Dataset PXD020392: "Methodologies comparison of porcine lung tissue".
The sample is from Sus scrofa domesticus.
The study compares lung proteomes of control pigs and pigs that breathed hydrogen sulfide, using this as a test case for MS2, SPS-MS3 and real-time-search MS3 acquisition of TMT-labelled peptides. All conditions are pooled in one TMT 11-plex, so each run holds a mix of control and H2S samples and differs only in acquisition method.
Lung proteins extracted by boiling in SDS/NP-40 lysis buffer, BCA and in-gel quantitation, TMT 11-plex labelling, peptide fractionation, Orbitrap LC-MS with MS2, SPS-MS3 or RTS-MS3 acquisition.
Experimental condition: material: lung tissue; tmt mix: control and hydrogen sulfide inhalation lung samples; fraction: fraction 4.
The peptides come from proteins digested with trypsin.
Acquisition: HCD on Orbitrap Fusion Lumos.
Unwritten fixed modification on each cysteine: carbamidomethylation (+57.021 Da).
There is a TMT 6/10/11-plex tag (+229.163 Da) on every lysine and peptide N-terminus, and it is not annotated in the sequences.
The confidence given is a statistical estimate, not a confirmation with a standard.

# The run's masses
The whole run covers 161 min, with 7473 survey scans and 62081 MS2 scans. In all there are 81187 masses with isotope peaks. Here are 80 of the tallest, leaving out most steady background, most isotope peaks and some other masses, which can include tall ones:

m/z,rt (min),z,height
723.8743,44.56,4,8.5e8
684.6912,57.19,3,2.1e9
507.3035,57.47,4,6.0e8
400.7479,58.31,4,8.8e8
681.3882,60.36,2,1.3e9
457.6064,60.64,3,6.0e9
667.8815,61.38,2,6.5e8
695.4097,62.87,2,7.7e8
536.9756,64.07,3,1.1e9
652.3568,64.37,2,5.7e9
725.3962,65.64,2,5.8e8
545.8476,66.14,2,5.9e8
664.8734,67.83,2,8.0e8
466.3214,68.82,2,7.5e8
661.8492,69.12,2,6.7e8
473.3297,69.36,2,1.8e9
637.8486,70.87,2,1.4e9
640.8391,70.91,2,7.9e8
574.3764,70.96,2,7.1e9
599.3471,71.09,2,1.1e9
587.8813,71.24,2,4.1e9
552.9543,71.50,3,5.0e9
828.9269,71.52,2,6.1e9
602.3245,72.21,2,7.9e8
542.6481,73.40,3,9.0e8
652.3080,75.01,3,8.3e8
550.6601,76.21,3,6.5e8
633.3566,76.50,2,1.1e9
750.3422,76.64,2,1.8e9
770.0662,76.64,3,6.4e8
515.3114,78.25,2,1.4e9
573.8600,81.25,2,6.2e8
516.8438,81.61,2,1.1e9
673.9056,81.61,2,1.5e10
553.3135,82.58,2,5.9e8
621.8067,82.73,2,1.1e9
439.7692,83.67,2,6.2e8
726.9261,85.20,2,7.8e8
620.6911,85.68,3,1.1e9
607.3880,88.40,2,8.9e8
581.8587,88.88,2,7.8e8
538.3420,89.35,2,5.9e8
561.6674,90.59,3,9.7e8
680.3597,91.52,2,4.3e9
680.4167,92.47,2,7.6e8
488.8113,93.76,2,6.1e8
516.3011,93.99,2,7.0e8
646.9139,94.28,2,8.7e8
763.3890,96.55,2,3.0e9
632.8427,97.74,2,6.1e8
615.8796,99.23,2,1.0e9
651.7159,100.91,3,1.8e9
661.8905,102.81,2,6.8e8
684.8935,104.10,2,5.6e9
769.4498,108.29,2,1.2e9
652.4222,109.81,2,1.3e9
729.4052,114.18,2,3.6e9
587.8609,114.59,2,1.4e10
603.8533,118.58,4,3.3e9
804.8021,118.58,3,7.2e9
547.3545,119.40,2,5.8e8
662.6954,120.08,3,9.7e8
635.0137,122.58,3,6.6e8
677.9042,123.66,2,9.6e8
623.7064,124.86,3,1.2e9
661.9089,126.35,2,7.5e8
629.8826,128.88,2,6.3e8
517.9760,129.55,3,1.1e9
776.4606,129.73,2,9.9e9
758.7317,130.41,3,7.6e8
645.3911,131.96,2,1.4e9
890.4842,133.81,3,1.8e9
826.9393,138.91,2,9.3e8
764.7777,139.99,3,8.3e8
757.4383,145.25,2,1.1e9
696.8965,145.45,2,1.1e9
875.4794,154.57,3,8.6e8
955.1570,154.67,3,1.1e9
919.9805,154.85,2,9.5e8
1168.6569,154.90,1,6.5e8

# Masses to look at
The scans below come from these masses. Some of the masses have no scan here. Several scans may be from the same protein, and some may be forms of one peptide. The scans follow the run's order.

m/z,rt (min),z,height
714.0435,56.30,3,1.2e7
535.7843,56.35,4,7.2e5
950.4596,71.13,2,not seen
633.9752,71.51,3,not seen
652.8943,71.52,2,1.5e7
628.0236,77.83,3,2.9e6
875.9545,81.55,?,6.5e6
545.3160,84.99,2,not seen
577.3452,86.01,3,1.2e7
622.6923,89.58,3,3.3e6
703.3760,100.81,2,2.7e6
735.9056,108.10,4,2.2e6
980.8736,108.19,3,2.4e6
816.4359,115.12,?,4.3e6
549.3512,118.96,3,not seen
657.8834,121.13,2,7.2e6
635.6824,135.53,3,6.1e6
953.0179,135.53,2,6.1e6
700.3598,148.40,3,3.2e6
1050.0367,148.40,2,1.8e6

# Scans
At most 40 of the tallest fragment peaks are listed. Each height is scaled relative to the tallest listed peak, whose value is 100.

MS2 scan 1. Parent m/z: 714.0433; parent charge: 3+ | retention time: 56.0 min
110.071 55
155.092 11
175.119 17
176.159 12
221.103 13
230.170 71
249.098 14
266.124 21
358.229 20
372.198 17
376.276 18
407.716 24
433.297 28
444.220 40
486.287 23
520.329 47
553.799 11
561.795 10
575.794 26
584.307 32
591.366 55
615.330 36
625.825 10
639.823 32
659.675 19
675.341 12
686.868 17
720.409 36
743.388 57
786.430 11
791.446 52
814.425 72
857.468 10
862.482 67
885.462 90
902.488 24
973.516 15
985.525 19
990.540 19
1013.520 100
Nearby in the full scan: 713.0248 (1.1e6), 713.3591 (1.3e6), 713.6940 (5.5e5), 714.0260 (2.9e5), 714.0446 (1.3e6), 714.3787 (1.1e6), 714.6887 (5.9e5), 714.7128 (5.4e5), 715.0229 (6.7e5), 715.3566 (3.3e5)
Candidate: QQEQAAQHQAAEASGK 99%
Protein: ABC-type glutathione-S-conjugate transporter (A0A8D0WUY3)
Ions assigned: 376.276 y1; 433.297 y2; 520.329 y3; 591.366 y4; 720.409 y5; 791.446 y6; 862.482 y7; 990.540 y8; 358.229 b1; 486.287 b2; 615.330 b3; 743.388 b4; 814.425 b5; 885.462 b6; 1013.520 b7; 575.794 b8++; 639.823 b9++; 675.341 b10++; 973.516 y8-NH3; 786.430 a5; 857.468 a6; 985.525 a7; 266.124 internal QH; 110.071 immonium H; 230.170 intact tag

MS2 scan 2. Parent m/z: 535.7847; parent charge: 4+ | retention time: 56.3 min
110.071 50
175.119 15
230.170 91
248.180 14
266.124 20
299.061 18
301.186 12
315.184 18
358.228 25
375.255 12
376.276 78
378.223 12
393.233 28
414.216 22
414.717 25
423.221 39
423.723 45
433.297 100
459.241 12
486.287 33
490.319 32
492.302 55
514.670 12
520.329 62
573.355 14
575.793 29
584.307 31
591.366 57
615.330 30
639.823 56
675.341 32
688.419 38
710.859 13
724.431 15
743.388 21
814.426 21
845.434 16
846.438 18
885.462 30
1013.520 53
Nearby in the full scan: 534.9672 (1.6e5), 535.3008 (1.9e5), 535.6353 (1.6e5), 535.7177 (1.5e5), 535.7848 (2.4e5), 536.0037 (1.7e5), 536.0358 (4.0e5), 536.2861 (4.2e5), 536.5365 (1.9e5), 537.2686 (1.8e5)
The same neutral mass as scan 1, at another charge and at about the same time. The peaks in common include that scan's b7, b8++, b9++, b10++, y1, y2, y3 and y4.
Candidate: QQEQAAQHQAAEASGK 99%
Protein: ABC-type glutathione-S-conjugate transporter (A0A8D0WUY3)
Ions assigned: 376.276 y1; 433.297 y2; 520.329 y3; 591.366 y4; 358.228 b1; 486.287 b2; 615.330 b3; 743.388 b4; 814.426 b5; 885.462 b6; 1013.520 b7; 575.793 b8++; 639.823 b9++; 675.341 b10++; 710.859 b11++; 573.355 y4-H2O; 266.124 internal QH; 110.071 immonium H; 230.170 intact tag

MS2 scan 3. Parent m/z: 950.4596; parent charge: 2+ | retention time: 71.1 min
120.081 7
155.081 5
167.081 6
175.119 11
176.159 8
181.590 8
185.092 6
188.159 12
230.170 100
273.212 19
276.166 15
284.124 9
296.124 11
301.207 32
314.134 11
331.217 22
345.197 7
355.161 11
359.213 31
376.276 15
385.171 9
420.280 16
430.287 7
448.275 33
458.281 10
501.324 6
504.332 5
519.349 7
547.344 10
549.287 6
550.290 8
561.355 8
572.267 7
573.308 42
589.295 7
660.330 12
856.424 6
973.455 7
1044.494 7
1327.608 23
Candidate: EVDPGEAPSEAPSETR 99%
Protein: 1-phosphatidylinositol 4,5-bisphosphate phosphodiesterase (PLCB1, A0A4X1UKU8)
Ions assigned: 175.119 y1; 276.166 y2; 589.295 y5; 660.330 y6; 973.455 y9; 1044.494 y10; 1327.608 y13; 359.213 b1; 458.281 b2; 573.308 b3; 856.424 b6; 572.267 y5-NH3; 331.217 a1; 430.287 a2; 284.124 internal PGE; 296.124 internal PSE-H2O; 314.134 internal PSE; 355.161 internal PGEA; 385.171 internal EAPS; 230.170 intact tag

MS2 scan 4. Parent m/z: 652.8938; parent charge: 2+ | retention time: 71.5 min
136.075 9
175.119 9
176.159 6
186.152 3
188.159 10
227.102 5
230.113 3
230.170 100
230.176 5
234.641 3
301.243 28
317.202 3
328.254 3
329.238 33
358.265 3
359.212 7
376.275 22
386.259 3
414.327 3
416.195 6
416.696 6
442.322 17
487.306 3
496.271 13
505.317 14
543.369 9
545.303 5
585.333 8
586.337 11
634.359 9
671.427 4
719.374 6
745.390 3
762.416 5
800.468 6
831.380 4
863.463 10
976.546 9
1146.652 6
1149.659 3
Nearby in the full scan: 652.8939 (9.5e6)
Candidate: VLTQEEK 99%
Protein: ABC-type glutathione-S-conjugate transporter (A0A8D0WUY3)
Ions assigned: 376.275 y1; 505.317 y2; 634.359 y3; 762.416 y4; 863.463 y5; 976.546 y6; 329.238 b1; 442.322 b2; 543.369 b3; 671.427 b4; 800.468 b5; 358.265 y1-H2O; 487.306 y2-H2O; 745.390 y4-NH3; 301.243 a1; 414.327 a2; 230.113 internal TQ; 230.170 intact tag

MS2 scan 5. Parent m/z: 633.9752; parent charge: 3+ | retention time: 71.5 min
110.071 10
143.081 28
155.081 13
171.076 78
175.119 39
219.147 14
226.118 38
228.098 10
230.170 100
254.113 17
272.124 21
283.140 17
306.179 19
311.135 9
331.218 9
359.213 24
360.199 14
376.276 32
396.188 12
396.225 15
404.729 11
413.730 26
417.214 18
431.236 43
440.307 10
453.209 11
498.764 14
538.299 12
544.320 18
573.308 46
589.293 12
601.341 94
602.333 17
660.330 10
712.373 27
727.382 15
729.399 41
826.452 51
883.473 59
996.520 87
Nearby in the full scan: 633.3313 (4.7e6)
Same neutral mass as scan 3, in a different charge state and at about the same time. Recurring here: that scan's b1, b3, y1, y5 and y6.
Candidate: EVDPGEAPSEAPSETR 90%
Protein: 1-phosphatidylinositol 4,5-bisphosphate phosphodiesterase (PLCB1, A0A4X1UKU8)
Ions assigned: 175.119 y1; 589.293 y5; 660.330 y6; 359.213 b1; 573.308 b3; 727.382 b5; 331.218 a1; 230.170 intact tag

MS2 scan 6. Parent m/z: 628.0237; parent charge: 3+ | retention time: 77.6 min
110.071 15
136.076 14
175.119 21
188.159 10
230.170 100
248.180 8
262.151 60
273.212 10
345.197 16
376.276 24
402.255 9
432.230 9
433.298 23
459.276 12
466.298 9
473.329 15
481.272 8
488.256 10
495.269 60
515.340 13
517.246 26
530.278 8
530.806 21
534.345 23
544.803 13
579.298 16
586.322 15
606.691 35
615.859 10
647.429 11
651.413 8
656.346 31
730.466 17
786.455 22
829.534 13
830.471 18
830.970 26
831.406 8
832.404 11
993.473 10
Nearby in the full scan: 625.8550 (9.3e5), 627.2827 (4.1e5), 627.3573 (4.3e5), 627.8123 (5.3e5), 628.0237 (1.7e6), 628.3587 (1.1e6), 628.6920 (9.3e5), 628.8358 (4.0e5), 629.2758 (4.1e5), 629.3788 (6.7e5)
Candidate: DGDKDVM(ox)ITGK 99%
Protein: Plexin B2 (PLXNB2, A0A8W4FCM1)
Ions assigned: 376.276 y1; 433.298 y2; 534.345 y3; 647.429 y4; 345.197 b1; 517.246 b3; 495.269 b5++; 544.803 b6++; 730.466 y5-CH4SO; 829.534 y6-CH4SO; 606.691 precursor-CH4SO+++; 230.170 intact tag

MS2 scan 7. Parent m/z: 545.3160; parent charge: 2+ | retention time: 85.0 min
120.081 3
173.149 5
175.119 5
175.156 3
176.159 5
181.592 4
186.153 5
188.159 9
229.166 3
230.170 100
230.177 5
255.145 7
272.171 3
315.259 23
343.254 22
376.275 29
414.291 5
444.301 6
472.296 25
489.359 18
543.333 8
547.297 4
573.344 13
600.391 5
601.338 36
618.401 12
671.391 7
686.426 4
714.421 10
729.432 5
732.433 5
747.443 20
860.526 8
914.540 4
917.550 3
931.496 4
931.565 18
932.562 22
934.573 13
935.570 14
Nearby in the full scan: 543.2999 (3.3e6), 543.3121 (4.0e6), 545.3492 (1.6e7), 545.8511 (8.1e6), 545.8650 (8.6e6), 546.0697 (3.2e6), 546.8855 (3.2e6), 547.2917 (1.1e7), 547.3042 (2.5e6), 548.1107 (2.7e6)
Candidate: LAEQFPR 85%; none of these 15%
Protein: Transcription factor BTF3 (BTF3L4, A0A8D0MRQ9)
Ions assigned: 175.119 y1; 272.171 y2; 547.297 y4; 343.254 b1; 414.291 b2; 543.333 b3; 671.391 b4; 255.145 y2-NH3; 315.259 a1; 120.081 immonium F; 230.170 intact tag

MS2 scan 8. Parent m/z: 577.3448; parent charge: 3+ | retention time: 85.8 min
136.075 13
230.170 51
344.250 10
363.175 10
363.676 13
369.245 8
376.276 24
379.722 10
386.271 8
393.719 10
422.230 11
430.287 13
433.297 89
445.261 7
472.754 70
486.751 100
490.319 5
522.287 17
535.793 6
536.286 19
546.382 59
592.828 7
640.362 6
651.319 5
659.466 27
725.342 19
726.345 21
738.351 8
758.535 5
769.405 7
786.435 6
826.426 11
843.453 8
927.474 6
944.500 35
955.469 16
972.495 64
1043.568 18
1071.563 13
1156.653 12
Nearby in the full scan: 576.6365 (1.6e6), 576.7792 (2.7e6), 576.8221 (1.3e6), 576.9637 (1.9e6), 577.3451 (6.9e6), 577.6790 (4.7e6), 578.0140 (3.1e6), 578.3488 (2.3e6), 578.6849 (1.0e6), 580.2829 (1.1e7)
Candidate: RPSSEGEVLLGK 99%
Protein: ABC-type glutathione-S-conjugate transporter (A0A8D0WUY3)
Ions assigned: 376.276 y1; 433.297 y2; 546.382 y3; 659.466 y4; 758.535 y5; 386.271 b1; 786.435 b5; 393.719 b5++; 843.453 b6; 422.230 b6++; 972.495 b7; 486.751 b7++; 1071.563 b8; 536.286 b8++; 592.828 b9++; 640.362 b4-NH3; 769.405 b5-NH3; 826.426 b6-NH3; 955.469 b7-NH3; 944.500 a7; 1043.568 a8; 230.170 intact tag

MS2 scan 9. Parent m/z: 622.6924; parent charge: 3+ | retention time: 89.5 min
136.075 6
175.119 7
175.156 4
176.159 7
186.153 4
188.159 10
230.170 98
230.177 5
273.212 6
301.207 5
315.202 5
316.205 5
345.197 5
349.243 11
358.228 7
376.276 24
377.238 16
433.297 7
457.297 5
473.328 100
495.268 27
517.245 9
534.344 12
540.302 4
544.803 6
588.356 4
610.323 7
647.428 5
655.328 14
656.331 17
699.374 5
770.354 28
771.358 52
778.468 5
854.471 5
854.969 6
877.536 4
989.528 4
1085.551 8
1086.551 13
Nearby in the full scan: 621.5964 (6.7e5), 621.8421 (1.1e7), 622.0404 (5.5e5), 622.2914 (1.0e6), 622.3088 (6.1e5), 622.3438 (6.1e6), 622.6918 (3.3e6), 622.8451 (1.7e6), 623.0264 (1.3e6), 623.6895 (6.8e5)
Against scan 6, the neutral mass is about 15.99 Da lighter. Shared peaks include scan 6's b1, b3, b5++, b6++, y1, y2, y3 and y4.
Candidate: DGDKDVMITGK 99%
Protein: Plexin B2 (PLXNB2, A0A8W4FCM1)
Ions assigned: 376.276 y1; 433.297 y2; 534.344 y3; 647.428 y4; 778.468 y5; 877.536 y6; 345.197 b1; 517.245 b3; 989.528 b5; 495.268 b5++; 544.803 b6++; 610.323 b7++; 230.170 intact tag

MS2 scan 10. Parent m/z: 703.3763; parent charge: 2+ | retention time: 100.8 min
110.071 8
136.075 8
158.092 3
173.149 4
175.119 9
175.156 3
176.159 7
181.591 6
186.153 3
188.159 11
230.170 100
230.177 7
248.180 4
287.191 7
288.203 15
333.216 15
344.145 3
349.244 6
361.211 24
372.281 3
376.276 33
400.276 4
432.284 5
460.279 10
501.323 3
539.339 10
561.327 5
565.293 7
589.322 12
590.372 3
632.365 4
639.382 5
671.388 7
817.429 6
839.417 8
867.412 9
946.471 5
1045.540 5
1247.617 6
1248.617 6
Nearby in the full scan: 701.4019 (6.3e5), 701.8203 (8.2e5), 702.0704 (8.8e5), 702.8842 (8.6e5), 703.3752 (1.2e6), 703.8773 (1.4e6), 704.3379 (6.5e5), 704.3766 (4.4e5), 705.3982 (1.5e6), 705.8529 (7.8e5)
Candidate: MVEDYYK 98%
Protein: Plexin B2 (PLXNB2, A0A8W4FCM1)
Ions assigned: 376.276 y1; 539.339 y2; 817.429 y4; 946.471 y5; 1045.540 y6; 361.211 b1; 460.279 b2; 589.322 b3; 867.412 b5; 333.216 a1; 432.284 a2; 561.327 a3; 839.417 a5; 344.145 internal VED; 136.075 immonium Y; 230.170 intact tag

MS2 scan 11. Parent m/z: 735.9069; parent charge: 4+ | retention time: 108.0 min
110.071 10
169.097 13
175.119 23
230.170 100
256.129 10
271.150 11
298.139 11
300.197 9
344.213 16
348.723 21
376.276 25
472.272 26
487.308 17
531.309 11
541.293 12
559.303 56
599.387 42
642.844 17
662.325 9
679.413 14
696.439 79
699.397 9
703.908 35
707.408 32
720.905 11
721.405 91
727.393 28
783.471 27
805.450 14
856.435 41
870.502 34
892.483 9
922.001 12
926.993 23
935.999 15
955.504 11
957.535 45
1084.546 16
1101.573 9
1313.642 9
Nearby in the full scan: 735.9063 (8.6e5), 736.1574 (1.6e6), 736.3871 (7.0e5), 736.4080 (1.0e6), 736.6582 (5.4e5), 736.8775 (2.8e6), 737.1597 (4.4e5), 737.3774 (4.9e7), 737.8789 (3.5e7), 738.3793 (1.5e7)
Candidate: NQSPAEVEKPASSSLSSSPPLLTR 99%
Protein: Nuclear pore complex protein Nup88 isoform 2 (A0A481CDN8)
Ions assigned: 175.119 y1; 599.387 y5; 300.197 y5++; 696.439 y6; 348.723 y6++; 783.471 y7; 870.502 y8; 957.535 y9; 344.213 b1; 472.272 b2; 559.303 b3; 727.393 b5; 856.435 b6; 955.504 b7; 1084.546 b8; 721.405 b9++; 805.450 b11++; 892.483 b13++; 935.999 b14++; 679.413 y6-NH3; 541.293 b3-H2O; 926.993 b14-H2O++; 531.309 a3; 699.397 a5; 169.097 internal PA; 256.129 internal SPA; 298.139 internal PAE; 487.308 internal EK; 230.170 intact tag

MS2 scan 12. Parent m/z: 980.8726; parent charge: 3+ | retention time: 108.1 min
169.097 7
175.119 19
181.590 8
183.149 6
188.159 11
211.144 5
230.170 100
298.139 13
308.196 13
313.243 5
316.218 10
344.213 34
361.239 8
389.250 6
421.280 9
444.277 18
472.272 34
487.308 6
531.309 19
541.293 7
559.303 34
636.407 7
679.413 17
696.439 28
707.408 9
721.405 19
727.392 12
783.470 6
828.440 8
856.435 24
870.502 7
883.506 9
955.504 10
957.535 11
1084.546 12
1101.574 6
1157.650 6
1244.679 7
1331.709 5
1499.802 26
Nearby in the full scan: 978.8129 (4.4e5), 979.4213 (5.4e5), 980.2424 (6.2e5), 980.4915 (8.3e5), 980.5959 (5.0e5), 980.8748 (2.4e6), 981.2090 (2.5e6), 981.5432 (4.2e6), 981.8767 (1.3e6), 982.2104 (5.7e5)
Same neutral mass as scan 11, at another charge and at about the same time. Shared peaks include that scan's b7, b8, b9++, y1, y6, y7, y8 and y9.
Candidate: NQSPAEVEKPASSSLSSSPPLLTR 99%
Protein: Nuclear pore complex protein Nup88 isoform 2 (A0A481CDN8)
Ions assigned: 175.119 y1; 389.250 y3; 696.439 y6; 783.470 y7; 870.502 y8; 957.535 y9; 1157.650 y11; 1244.679 y12; 1331.709 y13; 1499.802 y15; 344.213 b1; 472.272 b2; 559.303 b3; 727.392 b5; 856.435 b6; 955.504 b7; 1084.546 b8; 721.405 b9++; 679.413 y6-NH3; 541.293 b3-H2O; 316.218 a1; 444.277 a2; 531.309 a3; 828.440 a6; 169.097 internal PA; 183.149 internal PL-CO; 211.144 internal PL; 298.139 internal PAE; 308.196 internal PPL; 421.280 internal PPLL; 487.308 internal EK; 883.506 internal PAEVEK; 230.170 intact tag

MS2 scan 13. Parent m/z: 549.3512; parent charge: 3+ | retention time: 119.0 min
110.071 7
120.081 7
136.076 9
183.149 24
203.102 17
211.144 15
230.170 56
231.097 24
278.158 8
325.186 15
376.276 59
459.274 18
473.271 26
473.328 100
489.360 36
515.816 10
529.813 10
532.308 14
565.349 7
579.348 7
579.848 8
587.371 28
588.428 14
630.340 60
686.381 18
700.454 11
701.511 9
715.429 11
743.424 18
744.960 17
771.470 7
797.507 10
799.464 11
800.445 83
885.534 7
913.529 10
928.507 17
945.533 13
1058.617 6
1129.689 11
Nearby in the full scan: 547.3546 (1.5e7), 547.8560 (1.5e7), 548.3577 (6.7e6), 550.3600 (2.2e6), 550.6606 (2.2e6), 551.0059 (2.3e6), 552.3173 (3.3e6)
Candidate: YRPGLELVLK 90%
Protein: ABC-type glutathione-S-conjugate transporter (A0A8D0WUY3)
Ions assigned: 376.276 y1; 489.360 y2; 588.428 y3; 701.511 y4; 945.533 b6; 473.271 b6++; 1058.617 b7; 529.813 b7++; 579.348 b8++; 532.308 b2-NH3; 686.381 b4-NH3; 799.464 b5-NH3; 928.507 b6-NH3; 136.076 immonium Y; 230.170 intact tag; 579.848 b8++ isotope

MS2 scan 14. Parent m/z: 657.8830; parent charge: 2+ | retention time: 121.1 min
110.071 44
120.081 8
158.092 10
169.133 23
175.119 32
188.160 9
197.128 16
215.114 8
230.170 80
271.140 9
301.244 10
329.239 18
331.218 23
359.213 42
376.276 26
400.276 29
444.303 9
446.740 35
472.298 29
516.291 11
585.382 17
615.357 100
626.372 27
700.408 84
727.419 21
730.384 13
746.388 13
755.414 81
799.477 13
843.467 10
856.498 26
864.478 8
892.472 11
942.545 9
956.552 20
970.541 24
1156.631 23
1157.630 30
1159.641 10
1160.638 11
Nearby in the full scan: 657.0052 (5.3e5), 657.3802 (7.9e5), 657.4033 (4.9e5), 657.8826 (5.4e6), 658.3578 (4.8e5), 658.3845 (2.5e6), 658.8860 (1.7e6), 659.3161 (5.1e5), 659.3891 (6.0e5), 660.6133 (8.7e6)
Candidate: ELLDVGNIGR 99%
Protein: 1-phosphatidylinositol 4,5-bisphosphate phosphodiesterase (PLCB1, A0A4X1UKU8)
Ions assigned: 175.119 y1; 516.291 y5; 615.357 y6; 730.384 y7; 843.467 y8; 956.552 y9; 359.213 b1; 472.298 b2; 585.382 b3; 700.408 b4; 799.477 b5; 856.498 b6; 970.541 b7; 158.092 y1-NH3; 215.114 y2-NH3; 331.218 a1; 444.303 a2; 942.545 a7; 271.140 internal VGN; 230.170 intact tag

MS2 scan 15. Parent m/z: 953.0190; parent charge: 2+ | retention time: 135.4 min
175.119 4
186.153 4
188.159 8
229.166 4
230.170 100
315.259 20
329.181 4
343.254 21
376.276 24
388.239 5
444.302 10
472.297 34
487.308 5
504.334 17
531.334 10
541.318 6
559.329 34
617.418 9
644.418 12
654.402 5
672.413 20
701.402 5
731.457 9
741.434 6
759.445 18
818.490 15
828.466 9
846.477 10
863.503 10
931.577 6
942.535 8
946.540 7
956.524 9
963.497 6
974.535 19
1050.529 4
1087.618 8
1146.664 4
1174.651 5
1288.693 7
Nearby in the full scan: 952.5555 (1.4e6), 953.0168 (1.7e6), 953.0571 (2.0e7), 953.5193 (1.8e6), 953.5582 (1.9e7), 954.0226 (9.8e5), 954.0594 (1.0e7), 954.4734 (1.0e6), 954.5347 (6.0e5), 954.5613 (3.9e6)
Candidate: GTIAEFDSPTNLIAAR 90%
Protein: ABC-type glutathione-S-conjugate transporter (A0A8D0WUY3)
Ions assigned: 175.119 y1; 942.535 y9; 388.239 b2; 701.402 b5; 963.497 b7; 1050.529 b8; 230.170 intact tag
Probable co-eluting peptide: IESLSSQLSNLQK, charge 2, m/z 953.06; its peaks: 376.276 y1; 472.297 b2; 504.334 y2; 559.329 b3; 617.418 y3; 672.413 b4; 731.457 y4; 759.445 b5; 818.490 y5; 846.477 b6; 931.577 y6; 974.535 b7; 1087.618 b8; 1146.664 y8; 1174.651 b9; 1288.693 b10

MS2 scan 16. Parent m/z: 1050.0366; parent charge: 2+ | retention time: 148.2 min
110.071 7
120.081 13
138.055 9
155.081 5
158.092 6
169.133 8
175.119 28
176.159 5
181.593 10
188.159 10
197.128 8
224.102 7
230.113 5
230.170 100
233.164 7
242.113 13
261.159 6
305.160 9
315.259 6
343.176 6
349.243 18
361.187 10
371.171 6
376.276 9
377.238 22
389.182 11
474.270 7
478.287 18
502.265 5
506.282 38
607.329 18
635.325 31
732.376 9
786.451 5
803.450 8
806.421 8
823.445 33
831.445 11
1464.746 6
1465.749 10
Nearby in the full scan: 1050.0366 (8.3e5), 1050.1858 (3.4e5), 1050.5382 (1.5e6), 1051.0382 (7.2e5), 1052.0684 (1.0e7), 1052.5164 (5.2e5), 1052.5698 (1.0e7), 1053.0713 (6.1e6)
Candidate: FEEPVSTQEPGSFLFR 90%
Protein: Plexin B2 (PLXNB2, A0A8W4FCM1)
Ions assigned: 175.119 y1; 823.445 y7; 1464.746 y13; 377.238 b1; 506.282 b2; 635.325 b3; 732.376 b4; 831.445 b5; 158.092 y1-NH3; 305.160 y2-NH3; 806.421 y7-NH3; 349.243 a1; 478.287 a2; 607.329 a3; 803.450 a5; 155.081 internal PG; 169.133 internal PV-CO; 197.128 internal PV; 224.102 internal PGS-H2O; 230.113 internal TQ; 233.164 internal FL-CO; 242.113 internal PGS; 261.159 internal FL; 389.182 internal PGSF; 502.265 internal PGSFL; 120.081 immonium F; 230.170 intact tag; 1465.749 y13 isotope

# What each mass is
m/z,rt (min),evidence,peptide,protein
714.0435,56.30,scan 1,QQEQAAQHQAAEASGK,ABC-type glutathione-S-conjugate transporter (A0A8D0WUY3)
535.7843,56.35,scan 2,QQEQAAQHQAAEASGK,ABC-type glutathione-S-conjugate transporter (A0A8D0WUY3)
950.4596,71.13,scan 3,EVDPGEAPSEAPSETR,PLCB1
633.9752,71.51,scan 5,EVDPGEAPSEAPSETR,PLCB1
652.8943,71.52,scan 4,VLTQEEK,ABC-type glutathione-S-conjugate transporter (A0A8D0WUY3)
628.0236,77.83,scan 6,DGDKDVM(ox)ITGK,PLXNB2
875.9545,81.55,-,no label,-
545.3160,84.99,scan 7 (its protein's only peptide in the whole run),LAEQFPR,BTF3L4 (rests on one peptide)
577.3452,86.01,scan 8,RPSSEGEVLLGK,ABC-type glutathione-S-conjugate transporter (A0A8D0WUY3)
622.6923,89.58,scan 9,DGDKDVMITGK,PLXNB2
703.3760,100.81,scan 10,MVEDYYK,PLXNB2
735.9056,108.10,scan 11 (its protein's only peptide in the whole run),NQSPAEVEKPASSSLSSSPPLLTR,Nuclear pore complex protein Nup88 isoform 2 (A0A481CDN8) (rests on one peptide)
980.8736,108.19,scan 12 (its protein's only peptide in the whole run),NQSPAEVEKPASSSLSSSPPLLTR,Nuclear pore complex protein Nup88 isoform 2 (A0A481CDN8) (rests on one peptide)
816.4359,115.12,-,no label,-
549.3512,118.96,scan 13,YRPGLELVLK,ABC-type glutathione-S-conjugate transporter (A0A8D0WUY3)
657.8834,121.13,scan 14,ELLDVGNIGR,PLCB1
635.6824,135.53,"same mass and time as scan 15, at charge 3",GTIAEFDSPTNLIAAR,ABC-type glutathione-S-conjugate transporter (A0A8D0WUY3)
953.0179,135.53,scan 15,GTIAEFDSPTNLIAAR,ABC-type glutathione-S-conjugate transporter (A0A8D0WUY3)
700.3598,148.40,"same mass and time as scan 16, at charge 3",FEEPVSTQEPGSFLFR,PLXNB2
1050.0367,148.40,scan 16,FEEPVSTQEPGSFLFR,PLXNB2

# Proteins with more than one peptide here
- Scans 1, 2, 4, 8, 13 and 15: 5 peptides of ABC-type glutathione-S-conjugate transporter (A0A8D0WUY3). These scans cover residues 414-441, 1122-1128, 1478-1487 and 1679-1694 of its 1707 residues.
- Scans 3, 5 and 14: 2 peptides of 1-phosphatidylinositol 4,5-bisphosphate phosphodiesterase (PLCB1, A0A4X1UKU8). These scans cover residues 88-97 and 841-856 of its 1216 residues.
- Scans 6, 9, 10 and 16: 3 peptides of Plexin B2 (PLXNB2, A0A8W4FCM1). These scans cover residues 711-726, 1294-1304 and 1778-1784 of its 1865 residues.